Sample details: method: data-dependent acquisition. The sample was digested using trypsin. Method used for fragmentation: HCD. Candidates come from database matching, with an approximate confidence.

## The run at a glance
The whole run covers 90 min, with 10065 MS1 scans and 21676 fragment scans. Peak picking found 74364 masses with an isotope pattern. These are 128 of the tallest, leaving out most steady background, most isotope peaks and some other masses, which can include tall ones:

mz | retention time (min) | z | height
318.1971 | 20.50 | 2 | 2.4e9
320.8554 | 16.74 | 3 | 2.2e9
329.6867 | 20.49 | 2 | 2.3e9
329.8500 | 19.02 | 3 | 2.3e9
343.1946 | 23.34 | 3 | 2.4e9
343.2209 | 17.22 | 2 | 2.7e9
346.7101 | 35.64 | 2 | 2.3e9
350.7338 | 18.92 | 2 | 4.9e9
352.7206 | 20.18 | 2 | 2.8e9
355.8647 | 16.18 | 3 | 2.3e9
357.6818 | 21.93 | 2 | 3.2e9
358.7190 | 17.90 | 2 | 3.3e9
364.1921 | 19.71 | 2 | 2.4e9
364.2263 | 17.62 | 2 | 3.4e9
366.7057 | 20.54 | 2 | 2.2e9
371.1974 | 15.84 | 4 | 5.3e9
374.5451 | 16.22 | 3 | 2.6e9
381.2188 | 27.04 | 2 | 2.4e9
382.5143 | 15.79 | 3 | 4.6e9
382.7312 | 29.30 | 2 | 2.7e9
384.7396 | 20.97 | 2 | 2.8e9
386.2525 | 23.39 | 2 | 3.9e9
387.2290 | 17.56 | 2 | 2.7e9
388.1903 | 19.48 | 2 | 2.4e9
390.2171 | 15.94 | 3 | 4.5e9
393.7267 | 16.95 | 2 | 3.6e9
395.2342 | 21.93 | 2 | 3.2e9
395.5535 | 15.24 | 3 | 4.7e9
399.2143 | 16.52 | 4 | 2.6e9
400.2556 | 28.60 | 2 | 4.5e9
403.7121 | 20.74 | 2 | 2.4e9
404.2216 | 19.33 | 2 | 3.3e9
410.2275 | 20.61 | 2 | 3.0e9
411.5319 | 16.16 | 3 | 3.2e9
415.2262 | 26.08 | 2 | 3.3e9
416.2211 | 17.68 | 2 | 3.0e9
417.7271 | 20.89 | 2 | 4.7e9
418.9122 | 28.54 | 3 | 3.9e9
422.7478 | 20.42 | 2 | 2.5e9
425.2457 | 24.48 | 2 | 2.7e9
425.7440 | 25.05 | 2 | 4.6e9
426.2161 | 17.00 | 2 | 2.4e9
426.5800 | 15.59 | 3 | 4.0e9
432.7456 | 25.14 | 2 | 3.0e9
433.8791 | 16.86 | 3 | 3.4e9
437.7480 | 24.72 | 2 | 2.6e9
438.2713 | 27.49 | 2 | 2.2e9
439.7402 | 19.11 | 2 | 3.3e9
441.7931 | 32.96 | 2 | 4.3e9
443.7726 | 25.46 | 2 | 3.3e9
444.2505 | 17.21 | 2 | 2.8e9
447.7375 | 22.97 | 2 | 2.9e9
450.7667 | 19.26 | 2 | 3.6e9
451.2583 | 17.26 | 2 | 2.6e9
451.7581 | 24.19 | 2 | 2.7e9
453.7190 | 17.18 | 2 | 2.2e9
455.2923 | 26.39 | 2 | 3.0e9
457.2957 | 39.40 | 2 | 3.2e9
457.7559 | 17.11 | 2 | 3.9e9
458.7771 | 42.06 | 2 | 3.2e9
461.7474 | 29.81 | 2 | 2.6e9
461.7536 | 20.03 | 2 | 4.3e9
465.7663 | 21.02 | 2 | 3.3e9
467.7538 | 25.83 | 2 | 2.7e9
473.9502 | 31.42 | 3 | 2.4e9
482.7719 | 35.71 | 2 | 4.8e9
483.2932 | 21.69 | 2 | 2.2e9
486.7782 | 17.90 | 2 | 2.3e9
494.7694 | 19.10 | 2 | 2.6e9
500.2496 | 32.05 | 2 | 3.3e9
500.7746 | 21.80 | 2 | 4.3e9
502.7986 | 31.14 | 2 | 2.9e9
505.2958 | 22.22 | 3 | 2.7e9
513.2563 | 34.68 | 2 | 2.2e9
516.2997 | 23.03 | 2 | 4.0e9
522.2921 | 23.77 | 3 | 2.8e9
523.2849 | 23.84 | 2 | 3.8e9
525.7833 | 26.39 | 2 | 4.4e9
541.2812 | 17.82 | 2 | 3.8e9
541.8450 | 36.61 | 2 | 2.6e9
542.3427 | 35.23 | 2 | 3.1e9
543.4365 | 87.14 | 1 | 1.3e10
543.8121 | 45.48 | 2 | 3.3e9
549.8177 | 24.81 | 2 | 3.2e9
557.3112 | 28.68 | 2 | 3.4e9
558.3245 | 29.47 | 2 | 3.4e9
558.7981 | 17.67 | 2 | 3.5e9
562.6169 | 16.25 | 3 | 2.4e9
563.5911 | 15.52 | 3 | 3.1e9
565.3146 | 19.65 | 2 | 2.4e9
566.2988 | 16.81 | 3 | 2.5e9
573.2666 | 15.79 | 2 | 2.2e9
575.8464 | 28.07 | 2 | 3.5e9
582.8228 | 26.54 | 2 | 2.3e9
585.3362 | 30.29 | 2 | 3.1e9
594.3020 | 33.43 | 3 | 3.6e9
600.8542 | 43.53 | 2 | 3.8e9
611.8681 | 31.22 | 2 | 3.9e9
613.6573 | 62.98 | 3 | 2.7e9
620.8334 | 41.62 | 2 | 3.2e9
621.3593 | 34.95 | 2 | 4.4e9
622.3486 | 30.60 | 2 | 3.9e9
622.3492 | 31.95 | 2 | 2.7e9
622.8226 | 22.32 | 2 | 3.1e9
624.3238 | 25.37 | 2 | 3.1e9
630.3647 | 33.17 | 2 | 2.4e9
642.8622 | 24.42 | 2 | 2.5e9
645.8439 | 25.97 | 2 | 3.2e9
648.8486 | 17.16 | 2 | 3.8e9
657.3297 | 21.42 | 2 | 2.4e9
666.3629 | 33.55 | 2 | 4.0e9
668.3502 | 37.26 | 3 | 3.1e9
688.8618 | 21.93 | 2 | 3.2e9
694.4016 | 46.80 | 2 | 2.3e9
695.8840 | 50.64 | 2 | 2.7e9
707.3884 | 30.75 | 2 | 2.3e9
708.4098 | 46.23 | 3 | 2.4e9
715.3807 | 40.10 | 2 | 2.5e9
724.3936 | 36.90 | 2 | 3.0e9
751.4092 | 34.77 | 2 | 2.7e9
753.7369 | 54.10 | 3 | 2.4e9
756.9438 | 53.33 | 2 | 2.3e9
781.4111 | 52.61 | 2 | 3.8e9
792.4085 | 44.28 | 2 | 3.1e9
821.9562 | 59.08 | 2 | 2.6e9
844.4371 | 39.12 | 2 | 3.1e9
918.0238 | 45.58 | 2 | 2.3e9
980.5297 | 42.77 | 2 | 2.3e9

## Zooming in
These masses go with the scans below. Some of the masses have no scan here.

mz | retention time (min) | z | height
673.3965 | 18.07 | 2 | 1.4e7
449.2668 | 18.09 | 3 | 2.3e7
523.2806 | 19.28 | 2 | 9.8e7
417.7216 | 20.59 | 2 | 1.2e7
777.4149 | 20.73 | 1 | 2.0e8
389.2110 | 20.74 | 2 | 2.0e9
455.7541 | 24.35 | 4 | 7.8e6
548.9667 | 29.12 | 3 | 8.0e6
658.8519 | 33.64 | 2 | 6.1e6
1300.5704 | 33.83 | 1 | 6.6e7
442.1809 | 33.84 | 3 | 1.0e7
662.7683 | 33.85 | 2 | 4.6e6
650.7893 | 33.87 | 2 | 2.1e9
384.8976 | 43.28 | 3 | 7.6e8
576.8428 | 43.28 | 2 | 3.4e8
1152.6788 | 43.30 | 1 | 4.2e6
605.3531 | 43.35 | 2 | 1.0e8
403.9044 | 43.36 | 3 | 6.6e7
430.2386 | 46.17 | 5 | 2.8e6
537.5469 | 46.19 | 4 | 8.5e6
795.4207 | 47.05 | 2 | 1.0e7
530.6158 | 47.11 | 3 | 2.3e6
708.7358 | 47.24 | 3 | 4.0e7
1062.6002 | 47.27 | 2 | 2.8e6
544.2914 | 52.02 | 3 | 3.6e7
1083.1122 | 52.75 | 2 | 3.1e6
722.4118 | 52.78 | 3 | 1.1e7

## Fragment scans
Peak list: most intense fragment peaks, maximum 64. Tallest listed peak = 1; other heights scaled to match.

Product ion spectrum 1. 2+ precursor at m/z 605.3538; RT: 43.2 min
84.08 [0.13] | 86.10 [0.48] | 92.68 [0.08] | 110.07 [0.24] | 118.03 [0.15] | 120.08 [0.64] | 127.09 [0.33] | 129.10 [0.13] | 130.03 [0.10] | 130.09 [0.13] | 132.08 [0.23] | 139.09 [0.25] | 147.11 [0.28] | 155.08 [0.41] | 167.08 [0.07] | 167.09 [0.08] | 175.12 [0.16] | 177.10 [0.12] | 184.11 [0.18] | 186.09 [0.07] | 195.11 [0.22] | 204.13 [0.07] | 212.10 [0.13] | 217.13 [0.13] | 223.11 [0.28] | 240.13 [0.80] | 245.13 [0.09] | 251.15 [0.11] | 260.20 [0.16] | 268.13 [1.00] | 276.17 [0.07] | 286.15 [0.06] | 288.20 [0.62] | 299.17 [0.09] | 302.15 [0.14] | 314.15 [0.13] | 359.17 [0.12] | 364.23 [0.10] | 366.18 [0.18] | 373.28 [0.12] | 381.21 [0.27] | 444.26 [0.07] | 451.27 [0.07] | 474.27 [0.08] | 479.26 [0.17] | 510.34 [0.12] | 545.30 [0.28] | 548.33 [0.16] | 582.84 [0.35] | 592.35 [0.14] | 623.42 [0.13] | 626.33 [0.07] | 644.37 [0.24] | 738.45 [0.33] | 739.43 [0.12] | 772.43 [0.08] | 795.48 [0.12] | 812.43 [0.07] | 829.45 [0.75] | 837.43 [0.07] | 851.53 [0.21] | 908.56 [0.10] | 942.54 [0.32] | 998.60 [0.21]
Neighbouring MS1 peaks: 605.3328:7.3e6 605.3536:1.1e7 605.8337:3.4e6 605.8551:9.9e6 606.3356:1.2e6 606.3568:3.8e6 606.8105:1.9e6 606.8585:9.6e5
Ions assigned: -
Putative peptide: no confident match

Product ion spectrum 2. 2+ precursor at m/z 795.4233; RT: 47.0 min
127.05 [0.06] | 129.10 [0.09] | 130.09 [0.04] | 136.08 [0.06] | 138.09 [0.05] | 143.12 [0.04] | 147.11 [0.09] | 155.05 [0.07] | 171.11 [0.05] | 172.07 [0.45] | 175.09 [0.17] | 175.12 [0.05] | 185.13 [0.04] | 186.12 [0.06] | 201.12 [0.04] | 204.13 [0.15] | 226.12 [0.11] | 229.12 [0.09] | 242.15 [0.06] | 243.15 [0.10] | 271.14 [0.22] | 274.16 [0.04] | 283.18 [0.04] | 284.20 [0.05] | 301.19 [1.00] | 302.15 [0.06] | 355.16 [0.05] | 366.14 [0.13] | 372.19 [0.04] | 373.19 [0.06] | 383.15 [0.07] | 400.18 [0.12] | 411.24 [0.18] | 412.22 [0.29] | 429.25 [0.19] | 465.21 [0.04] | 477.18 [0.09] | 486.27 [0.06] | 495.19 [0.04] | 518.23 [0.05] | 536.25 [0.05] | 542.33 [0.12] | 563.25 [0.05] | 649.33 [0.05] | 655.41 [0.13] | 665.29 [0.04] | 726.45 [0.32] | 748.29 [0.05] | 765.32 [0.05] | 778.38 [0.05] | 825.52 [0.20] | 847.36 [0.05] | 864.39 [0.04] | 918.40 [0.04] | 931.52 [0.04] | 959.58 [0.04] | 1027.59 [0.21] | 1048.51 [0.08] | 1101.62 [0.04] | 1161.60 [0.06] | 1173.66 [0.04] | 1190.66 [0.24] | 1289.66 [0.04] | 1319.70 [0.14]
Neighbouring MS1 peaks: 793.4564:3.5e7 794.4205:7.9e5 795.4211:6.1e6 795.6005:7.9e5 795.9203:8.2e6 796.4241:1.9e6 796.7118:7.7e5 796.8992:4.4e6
Ions assigned: 129.10: y1-H2O+ | 130.09: y1-NH3+ | 136.08: Y immonium | 143.12: int(VA-CO) | 147.11: y1+ | 155.05: b2-NH3+ | 171.11: int(VA) | 172.07: b2+ | 185.13: int(AL) | 186.12: y2-H2O+ | 201.12: int(VE-CO) | 204.13: y2+ | 226.12: int(QP) | 229.12: int(VE) | 242.15: int(IQ) | 243.15: a3+ | 271.14: b3+ | 274.16: int(W[Oxidation]V-CO) | 283.18: y3-H2O+ | 284.20: int(VAL) | 301.19: y3+ | 302.15: int(W[Oxidation]V) | 366.14: int(YW[Oxidation]) | 372.19: a4+ | 373.19: int(W[Oxidation]VA) | 383.15: b4-NH3+ | 400.18: b4+ | 411.24: y4-H2O+ | 412.22: y4-NH3+ | 429.25: y4+ | 465.21: int(YW[Oxidation]V) | 477.18: int(EYW[Oxidation]-H2O) | 486.27: int(W[Oxidation]VAL) | 495.19: int(EYW[Oxidation]) | 536.25: int(YW[Oxidation]VA) | 542.33: y5+ | 563.25: b5+ | 655.41: y6+ | 726.45: y7+ | 748.29: b6-NH3+ | 765.32: b6+ | 825.52: y8+ | 847.36: b7-NH3+ | 864.39: b7+ | 918.40: b8-NH3+ | 1027.59: y9+ | 1048.51: b9+ | 1161.60: b10+ | 1190.66: y10+ | 1289.66: b11+ | 1319.70: y11+
Putative peptide: GNVEYW[Oxidation]VALIQPGK, probable

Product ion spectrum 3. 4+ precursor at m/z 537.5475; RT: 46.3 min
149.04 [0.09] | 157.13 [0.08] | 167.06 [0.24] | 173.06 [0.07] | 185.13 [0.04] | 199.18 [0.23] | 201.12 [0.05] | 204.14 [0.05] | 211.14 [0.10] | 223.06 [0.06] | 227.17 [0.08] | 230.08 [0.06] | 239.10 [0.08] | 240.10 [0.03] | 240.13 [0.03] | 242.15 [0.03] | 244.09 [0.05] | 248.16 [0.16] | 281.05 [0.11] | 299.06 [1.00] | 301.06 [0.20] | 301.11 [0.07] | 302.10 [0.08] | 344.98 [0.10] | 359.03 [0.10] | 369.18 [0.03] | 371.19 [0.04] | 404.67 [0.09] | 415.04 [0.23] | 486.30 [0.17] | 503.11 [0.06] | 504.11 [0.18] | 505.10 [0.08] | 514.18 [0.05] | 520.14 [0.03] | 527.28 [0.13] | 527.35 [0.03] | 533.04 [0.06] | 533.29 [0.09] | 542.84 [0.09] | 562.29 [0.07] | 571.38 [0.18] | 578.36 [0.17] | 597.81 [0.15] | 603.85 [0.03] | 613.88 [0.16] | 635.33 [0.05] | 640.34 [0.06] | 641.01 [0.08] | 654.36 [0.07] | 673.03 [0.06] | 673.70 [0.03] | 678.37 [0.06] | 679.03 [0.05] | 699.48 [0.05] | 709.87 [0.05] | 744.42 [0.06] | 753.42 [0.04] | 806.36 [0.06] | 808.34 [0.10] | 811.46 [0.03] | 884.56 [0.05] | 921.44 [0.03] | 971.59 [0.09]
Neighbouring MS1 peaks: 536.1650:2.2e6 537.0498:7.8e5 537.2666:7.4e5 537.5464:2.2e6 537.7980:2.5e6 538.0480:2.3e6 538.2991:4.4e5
Ions assigned: 199.18: a2+ | 227.17: b2+ | 248.16: y2+ | 301.11: int(DNA) | 486.30: y9++ | 527.28: b5+ | 533.04: prec-H2O++++ | 533.29: prec-NH3++++ | 542.84: y10++ | 571.38: y5+ | 578.36: y11++ | 613.88: y12++ | 641.01: y19+++ | 699.48: y6+ | 808.34: b8+ | 884.56: y8+ | 921.44: b9+ | 971.59: y9+
Putative peptide: LLDNAAADLAAISGQKPLITK with an aluminium ion in place of three protons (+23.958 Da); the site is not settled, probable

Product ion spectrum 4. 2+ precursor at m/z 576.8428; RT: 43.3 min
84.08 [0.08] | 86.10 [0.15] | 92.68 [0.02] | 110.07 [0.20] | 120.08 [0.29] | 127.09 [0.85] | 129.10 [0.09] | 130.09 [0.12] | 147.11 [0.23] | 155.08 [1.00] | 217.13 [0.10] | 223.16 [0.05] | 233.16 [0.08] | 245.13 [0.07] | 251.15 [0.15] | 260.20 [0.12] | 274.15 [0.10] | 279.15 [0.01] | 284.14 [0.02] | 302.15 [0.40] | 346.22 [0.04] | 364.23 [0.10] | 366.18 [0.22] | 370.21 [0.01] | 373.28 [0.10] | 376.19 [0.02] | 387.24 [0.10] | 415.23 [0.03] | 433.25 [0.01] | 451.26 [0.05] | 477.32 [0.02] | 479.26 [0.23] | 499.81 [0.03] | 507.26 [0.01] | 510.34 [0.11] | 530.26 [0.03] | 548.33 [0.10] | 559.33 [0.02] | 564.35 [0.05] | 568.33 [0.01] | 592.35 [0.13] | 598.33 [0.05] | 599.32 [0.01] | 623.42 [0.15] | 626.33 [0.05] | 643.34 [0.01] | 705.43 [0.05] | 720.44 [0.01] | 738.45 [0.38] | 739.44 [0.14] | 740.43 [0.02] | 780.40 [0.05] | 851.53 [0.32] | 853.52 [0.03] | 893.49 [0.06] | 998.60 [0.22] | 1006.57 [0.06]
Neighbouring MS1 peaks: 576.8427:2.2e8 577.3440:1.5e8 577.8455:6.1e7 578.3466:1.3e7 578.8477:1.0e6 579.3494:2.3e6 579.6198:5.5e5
Ions assigned: 84.08: K-NH3 immonium | 86.10: L/I immonium | 110.07: H immonium | 120.08: F immonium | 127.09: a2+ | 129.10: y1-H2O+ | 130.09: y1-NH3+ | 147.11: y1+ | 155.08: b2+ | 217.13: int(PF-CO) | 223.16: int(LH-CO) | 245.13: int(PF) | 251.15: int(LH) | 260.20: y2+ | 274.15: a3+ | 284.14: b3-H2O+ | 302.15: b3+ | 364.23: int(LHL) | 366.18: int(DLH) | 373.28: y3+ | 376.19: int(FID) | 387.24: a4+ | 415.23: b4+ | 477.32: int(LHLL) | 479.26: int(IDLH) | 499.81: y8++ | 510.34: y4+ | 530.26: b5+ | 548.33: y9++ | 568.33: prec-NH3++ | 623.42: y5+ | 643.34: b6+ | 720.44: y6-H2O+ | 738.45: y6+ | 780.40: b7+ | 851.53: y7+ | 893.49: b8+ | 998.60: y8+ | 1006.57: b9+
Putative peptide: GPFIDLHLLK, secure

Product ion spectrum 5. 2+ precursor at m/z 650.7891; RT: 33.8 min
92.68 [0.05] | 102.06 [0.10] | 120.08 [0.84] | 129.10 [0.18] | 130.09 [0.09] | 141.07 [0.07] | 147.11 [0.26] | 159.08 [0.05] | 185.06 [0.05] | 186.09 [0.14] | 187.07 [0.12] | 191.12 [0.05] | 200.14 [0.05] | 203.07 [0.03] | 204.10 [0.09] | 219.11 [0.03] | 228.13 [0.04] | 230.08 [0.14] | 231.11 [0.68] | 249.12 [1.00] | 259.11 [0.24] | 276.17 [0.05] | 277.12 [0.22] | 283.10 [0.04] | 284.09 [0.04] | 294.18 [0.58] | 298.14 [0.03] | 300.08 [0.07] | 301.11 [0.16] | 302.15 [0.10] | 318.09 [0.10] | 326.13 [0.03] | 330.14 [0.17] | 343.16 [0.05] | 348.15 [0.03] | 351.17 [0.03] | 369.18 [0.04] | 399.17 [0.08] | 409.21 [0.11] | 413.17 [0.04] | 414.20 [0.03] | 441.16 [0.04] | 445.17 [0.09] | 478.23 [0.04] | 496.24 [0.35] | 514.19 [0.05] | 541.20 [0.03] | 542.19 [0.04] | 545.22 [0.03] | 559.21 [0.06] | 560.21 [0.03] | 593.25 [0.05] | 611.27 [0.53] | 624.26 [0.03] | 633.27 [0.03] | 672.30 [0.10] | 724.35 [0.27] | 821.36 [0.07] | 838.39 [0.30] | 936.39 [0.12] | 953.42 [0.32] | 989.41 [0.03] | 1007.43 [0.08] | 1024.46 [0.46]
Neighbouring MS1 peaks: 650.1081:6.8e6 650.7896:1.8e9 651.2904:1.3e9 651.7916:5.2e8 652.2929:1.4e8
Ions assigned: 102.06: a1+ | 120.08: F immonium | 129.10: y1-H2O+ | 130.09: y1-NH3+ | 147.11: y1+ | 159.08: int(AD-CO) | 185.06: int(DS-H2O) | 187.07: int(AD) | 191.12: int(FA-CO) | 200.14: int(NL-CO) | 203.07: int(DS) | 219.11: int(FA) | 228.13: int(NL) | 230.08: int(DN) | 249.12: a2+ | 259.11: b2-H2O+ | 276.17: y2-H2O+ | 277.12: b2+ | 294.18: y2+ | 300.08: int(DSD-H2O) | 301.11: int(ADN) | 318.09: int(DSD) | 330.14: b3-H2O+ | 343.16: int(DNL) | 348.15: b3+ | 409.21: y3+ | 414.20: int(ADNL) | 445.17: b4-H2O+ | 478.23: y4-H2O+ | 496.24: y4+ | 559.21: b5-H2O+ | 593.25: y5-H2O+ | 611.27: y5+ | 672.30: b6-H2O+ | 724.35: y6+ | 821.36: y7-NH3+ | 838.39: y7+ | 936.39: y8-NH3+ | 953.42: y8+ | 1007.43: y9-NH3+ | 1024.46: y9+
Putative peptide: EFADNLDSDFK, secure

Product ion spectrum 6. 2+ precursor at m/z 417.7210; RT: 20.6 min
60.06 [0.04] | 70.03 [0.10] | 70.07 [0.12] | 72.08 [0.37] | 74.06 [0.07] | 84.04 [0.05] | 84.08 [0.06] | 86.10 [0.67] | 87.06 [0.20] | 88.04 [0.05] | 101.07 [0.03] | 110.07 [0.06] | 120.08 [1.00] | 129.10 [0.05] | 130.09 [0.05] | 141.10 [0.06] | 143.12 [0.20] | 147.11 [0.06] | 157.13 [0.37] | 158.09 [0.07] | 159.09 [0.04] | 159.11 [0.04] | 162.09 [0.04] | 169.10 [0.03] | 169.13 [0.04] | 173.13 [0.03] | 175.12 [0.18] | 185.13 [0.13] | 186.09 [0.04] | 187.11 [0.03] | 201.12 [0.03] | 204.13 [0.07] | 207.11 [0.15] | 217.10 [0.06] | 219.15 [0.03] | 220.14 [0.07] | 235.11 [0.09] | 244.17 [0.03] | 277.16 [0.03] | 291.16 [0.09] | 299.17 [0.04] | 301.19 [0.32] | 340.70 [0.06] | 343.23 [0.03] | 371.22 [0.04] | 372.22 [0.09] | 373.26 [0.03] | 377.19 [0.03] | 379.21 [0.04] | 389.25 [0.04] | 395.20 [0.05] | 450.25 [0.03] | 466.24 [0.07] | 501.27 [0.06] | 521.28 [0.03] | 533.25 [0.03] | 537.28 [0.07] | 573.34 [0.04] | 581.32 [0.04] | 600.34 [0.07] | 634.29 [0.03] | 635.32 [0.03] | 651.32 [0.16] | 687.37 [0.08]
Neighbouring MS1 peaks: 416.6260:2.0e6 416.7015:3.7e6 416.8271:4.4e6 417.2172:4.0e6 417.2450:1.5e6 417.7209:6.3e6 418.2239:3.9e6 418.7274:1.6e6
Ions assigned: -
Putative peptide: no confident match

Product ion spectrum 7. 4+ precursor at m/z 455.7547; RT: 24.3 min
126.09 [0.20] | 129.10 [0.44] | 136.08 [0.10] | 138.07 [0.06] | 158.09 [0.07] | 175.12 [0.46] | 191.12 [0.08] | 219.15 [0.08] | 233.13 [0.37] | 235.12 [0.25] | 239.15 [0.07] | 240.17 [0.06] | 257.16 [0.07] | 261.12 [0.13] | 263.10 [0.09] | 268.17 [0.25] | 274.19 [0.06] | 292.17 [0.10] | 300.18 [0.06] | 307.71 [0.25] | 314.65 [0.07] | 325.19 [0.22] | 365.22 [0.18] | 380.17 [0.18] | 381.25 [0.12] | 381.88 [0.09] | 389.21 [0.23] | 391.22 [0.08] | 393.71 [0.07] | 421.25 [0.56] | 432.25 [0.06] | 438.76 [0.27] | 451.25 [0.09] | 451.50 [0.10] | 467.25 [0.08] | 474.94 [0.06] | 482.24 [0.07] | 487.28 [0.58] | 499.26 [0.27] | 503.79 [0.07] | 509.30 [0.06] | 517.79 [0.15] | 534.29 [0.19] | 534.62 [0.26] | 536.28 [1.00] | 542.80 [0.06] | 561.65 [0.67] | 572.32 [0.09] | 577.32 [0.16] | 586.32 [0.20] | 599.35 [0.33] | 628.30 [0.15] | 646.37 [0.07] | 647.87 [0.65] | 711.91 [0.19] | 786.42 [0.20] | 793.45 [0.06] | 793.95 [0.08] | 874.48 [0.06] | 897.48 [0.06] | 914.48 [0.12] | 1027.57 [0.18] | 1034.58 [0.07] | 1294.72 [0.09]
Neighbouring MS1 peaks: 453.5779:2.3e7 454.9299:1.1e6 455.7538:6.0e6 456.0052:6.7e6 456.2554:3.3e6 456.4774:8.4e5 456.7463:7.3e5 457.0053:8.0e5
Ions assigned: 126.09: K(ac)-NH3 immonium | 136.08: Y immonium | 158.09: y1-NH3+ | 175.12: y1+ | 233.13: int(PY-CO) | 235.12: b2+ | 240.17: int(PK[Acetyl]-CO) | 257.16: y2-NH3+ | 261.12: int(PY) | 263.10: int(DF) | 268.17: int(PK[Acetyl]) | 274.19: y2+ | 292.17: int(YK) | 325.19: y5++ | 380.17: b3-H2O+ | 381.25: int(PK[Acetyl]L) | 389.21: int(PYK) | 391.22: b9+++ | 393.71: y6++ | 421.25: y3+ | 432.25: y10+++ | 451.25: prec-H2O++++ | 451.50: prec-NH3++++ | 467.25: b11+++ | 474.94: y11+++ | 517.79: b8++ | 536.28: y4+ | 561.65: y13+++ | 577.32: b9-H2O++ | 586.32: b9++ | 647.87: y10++ | 711.91: y11++ | 786.42: y6+ | 914.48: y7+ | 1027.57: y8+ | 1034.58: b8+ | 1294.72: y10+
Putative peptide: HPYKPK[Acetyl]LQHIDFVR, probable

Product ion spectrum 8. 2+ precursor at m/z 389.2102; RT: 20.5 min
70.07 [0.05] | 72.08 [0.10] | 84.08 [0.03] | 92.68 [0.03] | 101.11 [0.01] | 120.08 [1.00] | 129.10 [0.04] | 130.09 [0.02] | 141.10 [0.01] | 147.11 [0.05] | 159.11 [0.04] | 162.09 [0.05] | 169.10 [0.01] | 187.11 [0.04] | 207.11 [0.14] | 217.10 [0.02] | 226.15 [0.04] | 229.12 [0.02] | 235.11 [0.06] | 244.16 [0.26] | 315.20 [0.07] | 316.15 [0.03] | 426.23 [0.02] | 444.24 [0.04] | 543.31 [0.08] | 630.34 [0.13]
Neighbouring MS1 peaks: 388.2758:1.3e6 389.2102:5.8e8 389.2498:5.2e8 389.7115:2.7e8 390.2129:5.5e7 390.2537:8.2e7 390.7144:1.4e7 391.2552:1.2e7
Ions assigned: 70.07: P immonium | 72.08: V immonium | 84.08: K-NH3 immonium | 101.11: K immonium | 120.08: F immonium | 129.10: y1-H2O+ | 130.09: y1-NH3+ | 141.10: int(AP-CO) | 147.11: y1+ | 159.11: int(SV-CO) | 169.10: int(AP) | 187.11: int(SV) | 207.11: a2+ | 217.10: b2-H2O+ | 226.15: y2-H2O+ | 229.12: int(VE) | 235.11: b2+ | 244.16: y2+ | 315.20: y3+ | 316.15: int(SVE) | 426.23: y4-H2O+ | 444.24: y4+ | 543.31: y5+ | 630.34: y6+
Putative peptide: FSVEAPK, secure

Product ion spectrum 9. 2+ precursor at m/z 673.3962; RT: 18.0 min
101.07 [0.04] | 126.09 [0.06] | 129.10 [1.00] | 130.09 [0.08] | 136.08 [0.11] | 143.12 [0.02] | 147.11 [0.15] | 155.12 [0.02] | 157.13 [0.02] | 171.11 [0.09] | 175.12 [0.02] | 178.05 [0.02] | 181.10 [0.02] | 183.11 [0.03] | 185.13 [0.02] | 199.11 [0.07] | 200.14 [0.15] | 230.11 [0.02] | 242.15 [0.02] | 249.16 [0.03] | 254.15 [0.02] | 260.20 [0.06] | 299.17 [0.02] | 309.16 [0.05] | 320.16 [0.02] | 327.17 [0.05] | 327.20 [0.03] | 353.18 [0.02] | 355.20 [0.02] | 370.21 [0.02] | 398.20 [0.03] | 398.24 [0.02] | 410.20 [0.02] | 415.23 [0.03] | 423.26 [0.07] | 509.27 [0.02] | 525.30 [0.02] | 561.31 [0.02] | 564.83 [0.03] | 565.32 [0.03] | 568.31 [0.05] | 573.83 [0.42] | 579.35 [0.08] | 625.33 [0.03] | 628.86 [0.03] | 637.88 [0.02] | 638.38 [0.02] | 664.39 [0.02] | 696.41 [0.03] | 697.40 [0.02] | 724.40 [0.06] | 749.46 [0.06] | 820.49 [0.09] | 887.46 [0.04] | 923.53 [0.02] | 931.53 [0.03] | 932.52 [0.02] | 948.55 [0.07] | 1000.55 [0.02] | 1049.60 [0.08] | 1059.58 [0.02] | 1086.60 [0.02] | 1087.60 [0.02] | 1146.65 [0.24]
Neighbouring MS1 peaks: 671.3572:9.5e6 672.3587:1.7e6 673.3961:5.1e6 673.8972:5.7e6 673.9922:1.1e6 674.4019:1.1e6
Ions assigned: 101.07: Q immonium | 126.09: K(ac)-NH3 immonium | 129.10: y1-H2O+ | 130.09: y1-NH3+ | 136.08: Y immonium | 143.12: K(ac) immonium | 147.11: y1+ | 171.11: int(PT-CO) | 181.10: int(PT-H2O) | 183.11: b2-NH3+ | 199.11: int(PT) | 200.14: b2+ | 230.11: int(TQ) | 242.15: int(AK[Acetyl]) | 260.20: y2+ | 299.17: b6++ | 309.16: int(PTQ-H2O) | 320.16: int(GVY) | 327.17: int(PTQ) | 327.20: int(KPT) | 398.24: b4+ | 423.26: y3+ | 509.27: b5-NH3+ | 525.30: y9++ | 564.83: y10-H2O++ | 565.32: y10-H2O++ iso1 | 568.31: int(PTQAK[Acetyl]) | 573.83: y10++ | 579.35: y5+ | 625.33: int(PTQAK[Acetyl]G) | 637.88: y11++ | 638.38: y11++ iso1 | 664.39: prec-H2O++ | 749.46: y6+ | 820.49: y7+ | 923.53: b9+ | 931.53: y8-NH3+ | 948.55: y8+ | 1049.60: y9+ | 1086.60: b10+ | 1087.60: b10+ iso1 | 1146.65: y10+
Putative peptide: AKPTQAK[Acetyl]GVYIK, probable

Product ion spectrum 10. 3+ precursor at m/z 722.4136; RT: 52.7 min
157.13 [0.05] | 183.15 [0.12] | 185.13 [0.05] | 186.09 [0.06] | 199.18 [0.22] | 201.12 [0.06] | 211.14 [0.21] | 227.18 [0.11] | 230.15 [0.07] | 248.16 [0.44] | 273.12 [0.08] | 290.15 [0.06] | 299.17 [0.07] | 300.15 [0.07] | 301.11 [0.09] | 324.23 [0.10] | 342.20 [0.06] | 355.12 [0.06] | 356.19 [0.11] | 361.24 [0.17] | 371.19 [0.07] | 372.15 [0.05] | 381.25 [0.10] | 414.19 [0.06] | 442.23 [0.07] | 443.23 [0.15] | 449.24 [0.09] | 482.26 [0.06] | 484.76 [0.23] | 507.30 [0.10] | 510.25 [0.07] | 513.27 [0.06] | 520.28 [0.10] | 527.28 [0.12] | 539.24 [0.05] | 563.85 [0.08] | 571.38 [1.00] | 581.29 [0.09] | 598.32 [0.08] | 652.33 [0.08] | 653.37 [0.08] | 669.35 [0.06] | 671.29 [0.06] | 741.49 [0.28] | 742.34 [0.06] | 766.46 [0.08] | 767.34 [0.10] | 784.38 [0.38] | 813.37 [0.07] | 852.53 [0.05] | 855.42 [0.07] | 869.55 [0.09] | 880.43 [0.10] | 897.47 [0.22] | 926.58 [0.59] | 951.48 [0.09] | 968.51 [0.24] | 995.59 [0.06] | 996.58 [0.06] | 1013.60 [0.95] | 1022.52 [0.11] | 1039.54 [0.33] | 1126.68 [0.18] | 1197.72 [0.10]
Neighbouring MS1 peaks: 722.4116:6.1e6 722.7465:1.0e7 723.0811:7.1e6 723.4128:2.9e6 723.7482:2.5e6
Against scan 3, the neutral mass is about 18.06 Da heavier. Shared peaks include that scan's b2+, b5+, y2+ and y5+.
Ions assigned: 157.13: int(LA-CO) | 183.15: int(PL-CO) | 185.13: int(LA) | 186.09: int(NA) | 199.18: a2+ | 201.12: int(IS) | 211.14: int(PL) | 227.18: b2+ | 230.15: y2-H2O+ | 248.16: y2+ | 273.12: int(SGQ) | 299.17: int(QK[Acetyl]) | 300.15: int(ADL) | 301.11: int(DNA) | 324.23: int(PLI) | 342.20: b3+ | 356.19: int(GQK[Acetyl]) | 361.24: y3+ | 371.19: int(AADL) | 372.15: int(DNAA) | 381.25: int(K[Acetyl]PL) | 507.30: y9++ | 510.25: b5-NH3+ | 527.28: b5+ | 563.85: y10++ | 571.38: y5+ | 581.29: b6-NH3+ | 598.32: b6+ | 652.33: b7-NH3+ | 669.35: b7+ | 741.49: y6+ | 784.38: b8+ | 869.55: y7+ | 880.43: b9-NH3+ | 897.47: b9+ | 951.48: b10-NH3+ | 968.51: b10+ | 995.59: y9-H2O+ | 1013.60: y9+ | 1022.52: b11-NH3+ | 1039.54: b11+ | 1126.68: y10+ | 1197.72: y11+
Putative peptide: LLDNAAADLAAISGQK[Acetyl]PLITK, probable

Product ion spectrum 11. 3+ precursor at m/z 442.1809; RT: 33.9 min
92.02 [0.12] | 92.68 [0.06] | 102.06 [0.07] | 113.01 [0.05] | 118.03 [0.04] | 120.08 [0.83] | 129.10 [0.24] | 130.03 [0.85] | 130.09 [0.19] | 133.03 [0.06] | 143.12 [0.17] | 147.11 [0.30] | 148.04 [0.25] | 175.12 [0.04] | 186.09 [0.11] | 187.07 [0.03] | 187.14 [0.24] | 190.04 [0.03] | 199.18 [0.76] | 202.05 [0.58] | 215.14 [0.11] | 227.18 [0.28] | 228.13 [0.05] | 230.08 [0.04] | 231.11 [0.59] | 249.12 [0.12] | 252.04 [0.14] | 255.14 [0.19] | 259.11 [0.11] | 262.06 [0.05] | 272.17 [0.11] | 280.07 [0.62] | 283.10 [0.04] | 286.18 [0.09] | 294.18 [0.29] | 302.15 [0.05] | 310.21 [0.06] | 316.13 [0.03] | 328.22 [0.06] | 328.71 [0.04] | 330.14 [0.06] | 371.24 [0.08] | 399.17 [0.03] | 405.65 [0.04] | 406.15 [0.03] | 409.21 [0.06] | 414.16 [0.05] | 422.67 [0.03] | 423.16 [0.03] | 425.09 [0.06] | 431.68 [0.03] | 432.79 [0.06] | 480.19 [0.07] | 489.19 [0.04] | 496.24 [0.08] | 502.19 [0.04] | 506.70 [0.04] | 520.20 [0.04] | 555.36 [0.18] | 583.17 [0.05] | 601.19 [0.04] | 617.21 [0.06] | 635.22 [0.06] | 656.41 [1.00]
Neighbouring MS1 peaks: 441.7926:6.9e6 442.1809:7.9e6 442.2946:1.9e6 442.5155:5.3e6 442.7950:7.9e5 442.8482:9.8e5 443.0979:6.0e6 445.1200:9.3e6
Against scan 5, the neutral mass is about 23.96 Da heavier. Shared peaks include that scan's y1+, y2+, y3+ and y4+. Shifted by that mass: scan 5's y5+ to 635.22.
Ions assigned: 102.06: a1+ | 120.08: F immonium | 129.10: y1-H2O+ | 130.09: y1-NH3+ | 147.11: y1+ | 249.12: a2+ | 259.11: b2-H2O+ | 294.18: y2+ | 330.14: b3-H2O+ | 399.17: y10+++ | 409.21: y3+ | 422.67: y7-H2O++ | 423.16: y7-NH3++ | 431.68: y7++ | 480.19: y8-H2O++ | 489.19: y8++ | 496.24: y4+ | 617.21: y5-H2O+ | 635.22: y5+
Putative peptide: EFADNLDSDFK with an aluminium ion in place of three protons (+23.958 Da) (unlocalised), probable

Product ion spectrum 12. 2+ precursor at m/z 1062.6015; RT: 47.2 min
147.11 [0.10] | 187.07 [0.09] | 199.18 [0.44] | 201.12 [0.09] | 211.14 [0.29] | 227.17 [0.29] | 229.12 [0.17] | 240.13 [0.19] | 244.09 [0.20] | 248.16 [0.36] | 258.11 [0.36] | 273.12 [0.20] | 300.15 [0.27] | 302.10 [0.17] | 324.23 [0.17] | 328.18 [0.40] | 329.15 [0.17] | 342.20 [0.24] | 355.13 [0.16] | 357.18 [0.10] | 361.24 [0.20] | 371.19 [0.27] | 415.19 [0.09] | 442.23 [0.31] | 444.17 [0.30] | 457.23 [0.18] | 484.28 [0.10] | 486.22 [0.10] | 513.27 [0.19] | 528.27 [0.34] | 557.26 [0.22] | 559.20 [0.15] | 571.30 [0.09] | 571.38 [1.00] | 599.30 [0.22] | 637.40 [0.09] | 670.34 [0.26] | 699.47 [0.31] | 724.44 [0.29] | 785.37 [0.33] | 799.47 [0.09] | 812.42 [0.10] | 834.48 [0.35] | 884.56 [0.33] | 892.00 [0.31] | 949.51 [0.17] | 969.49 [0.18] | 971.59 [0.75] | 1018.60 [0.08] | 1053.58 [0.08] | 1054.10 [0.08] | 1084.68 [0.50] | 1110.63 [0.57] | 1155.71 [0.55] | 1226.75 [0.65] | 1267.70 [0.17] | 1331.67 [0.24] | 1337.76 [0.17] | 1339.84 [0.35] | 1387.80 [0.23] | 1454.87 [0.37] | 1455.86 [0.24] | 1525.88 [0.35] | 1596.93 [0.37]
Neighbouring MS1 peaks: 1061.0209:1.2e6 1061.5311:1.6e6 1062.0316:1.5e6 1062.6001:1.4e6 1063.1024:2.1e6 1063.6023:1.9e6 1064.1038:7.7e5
Relative to scan 3, the neutral mass is about 22.97 Da lighter. Recurring here: that scan's b2+, y2+, y5+, y6+, y8+ and y9+. Shifted by that mass: that scan's b8+ to 785.37.
Ions assigned: 147.11: y1+ | 187.07: int(N[Deamidated]A) | 199.18: a2+ | 201.12: int(IS) | 211.14: int(PL) | 227.17: b2+ | 229.12: int(LD) | 248.16: y2+ | 258.11: int(N[Deamidated]AA) | 273.12: int(SGQ) | 300.15: int(ADL) | 302.10: int(DN[Deamidated]A) | 324.23: int(PLI) | 329.15: int(N[Deamidated]AAA) | 342.20: b3+ | 361.24: y3+ | 371.19: int(AADL) | 415.19: int(LDN[Deamidated]A) | 457.23: b4+ | 528.27: b5+ | 571.38: y5+ | 599.30: b6+ | 670.34: b7+ | 699.47: y6+ | 785.37: b8+ | 834.48: y17++ | 884.56: y8+ | 892.00: y18++ | 949.51: y19++ | 969.49: b10+ | 971.59: y9+ | 1053.58: prec-H2O++ | 1054.10: prec-NH3++ | 1084.68: y10+ | 1155.71: y11+ | 1226.75: y12+ | 1339.84: y13+ | 1454.87: y14+ | 1525.88: y15+ | 1596.93: y16+
Putative peptide: LLDN[Deamidated]AAADLAAISGQKPLITK, secure

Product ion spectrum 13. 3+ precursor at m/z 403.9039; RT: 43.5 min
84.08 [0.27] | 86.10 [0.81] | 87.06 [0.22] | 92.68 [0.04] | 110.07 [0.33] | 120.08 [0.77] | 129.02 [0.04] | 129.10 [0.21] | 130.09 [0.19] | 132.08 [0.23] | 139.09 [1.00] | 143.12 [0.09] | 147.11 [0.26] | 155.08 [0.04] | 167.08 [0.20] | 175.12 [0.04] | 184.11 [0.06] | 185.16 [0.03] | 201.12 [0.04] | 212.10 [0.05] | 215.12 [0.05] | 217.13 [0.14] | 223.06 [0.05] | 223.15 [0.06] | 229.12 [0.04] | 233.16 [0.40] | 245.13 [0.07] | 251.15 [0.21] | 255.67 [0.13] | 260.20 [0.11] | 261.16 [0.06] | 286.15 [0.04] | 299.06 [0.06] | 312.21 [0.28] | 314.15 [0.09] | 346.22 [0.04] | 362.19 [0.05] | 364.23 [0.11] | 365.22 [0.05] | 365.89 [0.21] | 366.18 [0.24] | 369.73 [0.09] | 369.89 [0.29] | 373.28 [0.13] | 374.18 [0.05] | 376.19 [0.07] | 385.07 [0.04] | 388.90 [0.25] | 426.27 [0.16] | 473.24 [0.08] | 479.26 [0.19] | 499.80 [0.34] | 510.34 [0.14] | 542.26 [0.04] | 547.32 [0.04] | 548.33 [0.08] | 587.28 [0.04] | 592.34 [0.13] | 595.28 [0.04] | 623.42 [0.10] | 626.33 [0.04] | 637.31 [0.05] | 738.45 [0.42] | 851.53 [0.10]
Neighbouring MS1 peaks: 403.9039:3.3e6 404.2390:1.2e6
Relative to scan 4, this peptide measures about 57.02 Da heavier. Shared peaks include that scan's y2+, y3+, y4+, y5+, y6+, y7+, y8++ and y9++. Moved by the same mass: that scan's b2+ to 212.10, b5+ to 587.28.
Ions assigned: 84.08: K-NH3 immonium | 86.10: L/I immonium | 87.06: a1+ | 110.07: H immonium | 120.08: F immonium | 129.10: y1-H2O+ | 130.09: y1-NH3+ | 147.11: y1+ | 184.11: a2+ | 201.12: int(ID-CO) | 212.10: b2+ | 217.13: int(PF-CO) | 223.15: int(LH-CO) | 229.12: int(ID) | 233.16: int(FI-CO) | 245.13: int(PF) | 251.15: int(LH) | 255.67: y4++ | 260.20: y2+ | 261.16: int(FI) | 312.21: y5++ | 364.23: int(LHL) | 365.89: y9+++ | 366.18: int(DLH) | 369.73: y6++ | 373.28: y3+ | 376.19: int(FID) | 426.27: y7++ | 473.24: int(PFID) | 479.26: int(IDLH) | 499.80: y8++ | 510.34: y4+ | 548.33: y9++ | 587.28: b5+ | 623.42: y5+ | 738.45: y6+ | 851.53: y7+
Putative peptide: [Carbamidomethyl]-GPFIDLHLLK, probable

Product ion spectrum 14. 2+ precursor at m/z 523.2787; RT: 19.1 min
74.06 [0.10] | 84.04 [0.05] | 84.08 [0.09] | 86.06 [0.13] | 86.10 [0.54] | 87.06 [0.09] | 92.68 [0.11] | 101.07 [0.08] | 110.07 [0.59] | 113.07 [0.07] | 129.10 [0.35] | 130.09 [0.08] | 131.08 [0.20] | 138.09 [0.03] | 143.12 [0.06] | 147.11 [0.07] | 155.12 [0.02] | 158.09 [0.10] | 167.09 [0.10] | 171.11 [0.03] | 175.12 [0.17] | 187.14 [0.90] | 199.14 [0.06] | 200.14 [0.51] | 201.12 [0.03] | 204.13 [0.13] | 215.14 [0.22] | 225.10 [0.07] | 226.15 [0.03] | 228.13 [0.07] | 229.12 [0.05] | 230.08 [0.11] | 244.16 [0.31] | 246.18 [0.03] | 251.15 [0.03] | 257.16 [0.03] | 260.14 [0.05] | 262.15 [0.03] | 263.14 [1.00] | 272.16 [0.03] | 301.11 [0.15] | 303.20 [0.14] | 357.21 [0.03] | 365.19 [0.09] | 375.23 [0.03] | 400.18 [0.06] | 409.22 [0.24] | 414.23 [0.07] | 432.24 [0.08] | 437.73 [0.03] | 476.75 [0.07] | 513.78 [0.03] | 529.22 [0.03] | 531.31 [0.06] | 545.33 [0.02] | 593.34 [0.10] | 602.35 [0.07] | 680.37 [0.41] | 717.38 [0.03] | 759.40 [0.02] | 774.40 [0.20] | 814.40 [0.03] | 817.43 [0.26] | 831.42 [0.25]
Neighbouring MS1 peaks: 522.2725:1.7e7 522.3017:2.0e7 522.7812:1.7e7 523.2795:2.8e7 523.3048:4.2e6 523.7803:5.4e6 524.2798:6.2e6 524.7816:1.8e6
Ions assigned: 74.06: a1+ | 84.08: K-NH3 immonium | 86.10: L/I immonium | 87.06: N immonium | 129.10: y1-H2O+ | 130.09: y1-NH3+ | 147.11: y1+ | 187.14: a2+ | 215.14: b2+ | 246.18: y2+ | 301.11: int(NDA) | 414.23: y3-H2O+ | 432.24: y3+ | 531.31: y4+ | 602.35: y5+ | 717.38: y6+ | 814.40: y7-NH3+ | 831.42: y7+
Putative peptide: TLNDAVE[Carbamidomethyl]VK, favoured

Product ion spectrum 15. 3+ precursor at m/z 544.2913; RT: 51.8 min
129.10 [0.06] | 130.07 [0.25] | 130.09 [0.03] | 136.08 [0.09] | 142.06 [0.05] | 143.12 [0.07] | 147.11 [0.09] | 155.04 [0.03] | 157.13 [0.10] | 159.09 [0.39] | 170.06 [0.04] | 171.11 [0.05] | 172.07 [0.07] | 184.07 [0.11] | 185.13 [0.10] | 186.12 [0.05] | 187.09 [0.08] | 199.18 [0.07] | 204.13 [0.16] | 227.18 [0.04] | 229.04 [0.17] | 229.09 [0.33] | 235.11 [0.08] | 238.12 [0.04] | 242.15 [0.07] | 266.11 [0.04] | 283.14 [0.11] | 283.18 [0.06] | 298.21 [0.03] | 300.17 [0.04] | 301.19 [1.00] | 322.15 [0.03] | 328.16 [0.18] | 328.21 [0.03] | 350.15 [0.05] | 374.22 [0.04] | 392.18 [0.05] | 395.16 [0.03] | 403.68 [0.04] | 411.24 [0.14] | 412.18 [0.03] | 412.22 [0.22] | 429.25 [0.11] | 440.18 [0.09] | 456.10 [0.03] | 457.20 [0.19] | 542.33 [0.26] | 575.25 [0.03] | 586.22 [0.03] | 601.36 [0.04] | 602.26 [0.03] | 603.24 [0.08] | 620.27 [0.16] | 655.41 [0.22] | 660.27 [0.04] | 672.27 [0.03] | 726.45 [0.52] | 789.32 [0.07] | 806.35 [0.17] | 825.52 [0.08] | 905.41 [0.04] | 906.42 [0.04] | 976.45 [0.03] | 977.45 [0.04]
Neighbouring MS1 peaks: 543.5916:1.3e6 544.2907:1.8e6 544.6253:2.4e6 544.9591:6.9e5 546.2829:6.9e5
Relative to scan 2, the neutral mass is about 41.02 Da heavier. Shared peaks include scan 2's y1+, y2+, y3+, y4+, y5+, y6+, y7+ and y8+. Moved by the same mass: that scan's b6+ to 806.35, b7+ to 905.41.
Ions assigned: 129.10: y1-H2O+ | 130.09: y1-NH3+ | 136.08: Y immonium | 143.12: int(VA-CO) | 147.11: y1+ | 157.13: int(AL-CO) | 159.09: W immonium | 171.11: int(VA) | 185.13: int(AL) | 186.12: y2-H2O+ | 199.18: int(LI-CO) | 204.13: y2+ | 227.18: int(LI) | 229.09: b2+ | 242.15: int(IQ) | 283.14: int(QPG) | 283.18: y3-H2O+ | 298.21: int(ALI) | 300.17: a3+ | 301.19: y3+ | 322.15: int(YW-CO) | 328.16: b3+ | 328.21: y6++ | 350.15: int(YW) | 392.18: int(VEY) | 411.24: y4-H2O+ | 412.22: y4-NH3+ | 429.25: y4+ | 440.18: b4-NH3+ | 457.20: b4+ | 542.33: y5+ | 602.26: b5-H2O+ | 603.24: b5-NH3+ | 620.27: b5+ | 655.41: y6+ | 726.45: y7+ | 789.32: b6-NH3+ | 806.35: b6+ | 825.52: y8+ | 905.41: b7+ | 906.42: b7+ iso1 | 976.45: b8+ | 977.45: b8+ iso1
Putative peptide: [Carbamidomethyl]-GNVEYWVALIQPGK, favoured

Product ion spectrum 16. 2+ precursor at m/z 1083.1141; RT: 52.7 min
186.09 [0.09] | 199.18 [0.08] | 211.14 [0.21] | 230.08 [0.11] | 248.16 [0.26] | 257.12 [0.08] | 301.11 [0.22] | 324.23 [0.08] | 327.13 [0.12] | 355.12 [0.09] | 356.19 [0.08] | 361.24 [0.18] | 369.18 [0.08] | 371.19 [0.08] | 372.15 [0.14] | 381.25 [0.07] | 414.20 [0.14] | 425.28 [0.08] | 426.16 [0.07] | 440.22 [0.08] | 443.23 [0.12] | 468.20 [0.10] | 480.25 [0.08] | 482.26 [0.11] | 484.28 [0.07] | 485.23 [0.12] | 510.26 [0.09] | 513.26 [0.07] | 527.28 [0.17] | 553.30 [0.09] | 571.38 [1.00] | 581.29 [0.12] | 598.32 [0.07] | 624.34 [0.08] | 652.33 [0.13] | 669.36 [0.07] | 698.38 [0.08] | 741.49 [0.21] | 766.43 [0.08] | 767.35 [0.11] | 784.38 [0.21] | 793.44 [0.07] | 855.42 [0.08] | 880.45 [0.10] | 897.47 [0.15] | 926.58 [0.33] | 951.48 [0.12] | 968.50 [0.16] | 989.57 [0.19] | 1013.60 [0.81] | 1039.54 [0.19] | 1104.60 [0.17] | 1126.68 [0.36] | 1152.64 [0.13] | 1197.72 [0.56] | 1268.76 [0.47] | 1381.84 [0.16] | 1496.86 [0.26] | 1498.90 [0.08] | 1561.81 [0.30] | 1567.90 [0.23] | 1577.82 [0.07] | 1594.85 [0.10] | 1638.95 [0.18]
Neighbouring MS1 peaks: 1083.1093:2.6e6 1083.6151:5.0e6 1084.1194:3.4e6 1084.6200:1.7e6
Same neutral mass as scan 10, at another charge and at about the same time. The peaks in common include that scan's b11+, y2+, y3+, y5+, y6+, y9+, y10+ and y11+.
Ions assigned: 186.09: int(NA) | 199.18: a2+ | 211.14: int(PL) | 230.08: int(DN) | 248.16: y2+ | 257.12: int(NAA) | 301.11: int(DNA) | 324.23: int(PLI) | 356.19: int(GQK[Acetyl]) | 361.24: y3+ | 371.19: int(AADL) | 372.15: int(DNAA) | 381.25: int(K[Acetyl]PL) | 414.20: int(LDNA) | 425.28: int(PLIT) | 443.23: int(SGQK[Acetyl]) | 510.26: b5-NH3+ | 527.28: b5+ | 571.38: y5+ | 581.29: b6-NH3+ | 598.32: b6+ | 652.33: b7-NH3+ | 669.36: b7+ | 741.49: y6+ | 767.35: b8-NH3+ | 784.38: b8+ | 880.45: b9-NH3+ | 897.47: b9+ | 926.58: y8+ | 951.48: b10-NH3+ | 968.50: b10+ | 1013.60: y9+ | 1039.54: b11+ | 1126.68: y10+ | 1152.64: b12+ | 1197.72: y11+ | 1268.76: y12+ | 1381.84: y13+ | 1496.86: y14+ | 1567.90: y15+ | 1577.82: b16-NH3+ | 1594.85: b16+ | 1638.95: y16+
Putative peptide: LLDNAAADLAAISGQK[Acetyl]PLITK, probable

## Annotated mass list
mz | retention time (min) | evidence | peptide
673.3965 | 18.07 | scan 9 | AKPTQAK[Acetyl]GVYIK
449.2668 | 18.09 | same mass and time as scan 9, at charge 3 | AKPTQAK[Acetyl]GVYIK
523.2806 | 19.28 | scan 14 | TLNDAVE[Carbamidomethyl]VK (uncertain)
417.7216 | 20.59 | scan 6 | unknown
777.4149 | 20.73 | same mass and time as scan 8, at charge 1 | FSVEAPK
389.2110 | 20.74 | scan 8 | FSVEAPK
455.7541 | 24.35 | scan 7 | HPYKPK[Acetyl]LQHIDFVR
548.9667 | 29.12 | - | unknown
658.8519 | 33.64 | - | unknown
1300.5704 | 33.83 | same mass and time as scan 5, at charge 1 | EFADNLDSDFK
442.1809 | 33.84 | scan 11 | EFADNLDSDFK, carrying an aluminium ion in place of three protons (+23.958 Da) at an undetermined site
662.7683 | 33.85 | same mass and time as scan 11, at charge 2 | EFADNLDSDFK and an aluminium ion in place of three protons (+23.958 Da), position not fixed by the fragments
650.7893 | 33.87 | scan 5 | EFADNLDSDFK
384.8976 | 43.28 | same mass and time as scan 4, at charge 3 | GPFIDLHLLK
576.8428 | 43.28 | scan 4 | GPFIDLHLLK
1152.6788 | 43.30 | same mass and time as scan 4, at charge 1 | GPFIDLHLLK
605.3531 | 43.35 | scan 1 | unknown
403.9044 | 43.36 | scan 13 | [Carbamidomethyl]-GPFIDLHLLK
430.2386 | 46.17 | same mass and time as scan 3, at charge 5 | LLDNAAADLAAISGQKPLITK with an aluminium ion in place of three protons (+23.958 Da) (unlocalised)
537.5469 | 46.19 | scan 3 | LLDNAAADLAAISGQKPLITK, carrying an aluminium ion in place of three protons (+23.958 Da) at an undetermined site
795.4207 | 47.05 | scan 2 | GNVEYW[Oxidation]VALIQPGK
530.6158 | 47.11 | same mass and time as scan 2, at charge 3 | GNVEYW[Oxidation]VALIQPGK
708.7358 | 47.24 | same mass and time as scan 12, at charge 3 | LLDN[Deamidated]AAADLAAISGQKPLITK
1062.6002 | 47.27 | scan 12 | LLDN[Deamidated]AAADLAAISGQKPLITK
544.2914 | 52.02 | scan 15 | [Carbamidomethyl]-GNVEYWVALIQPGK (uncertain)
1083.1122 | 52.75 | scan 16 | LLDNAAADLAAISGQK[Acetyl]PLITK
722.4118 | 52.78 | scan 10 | LLDNAAADLAAISGQK[Acetyl]PLITK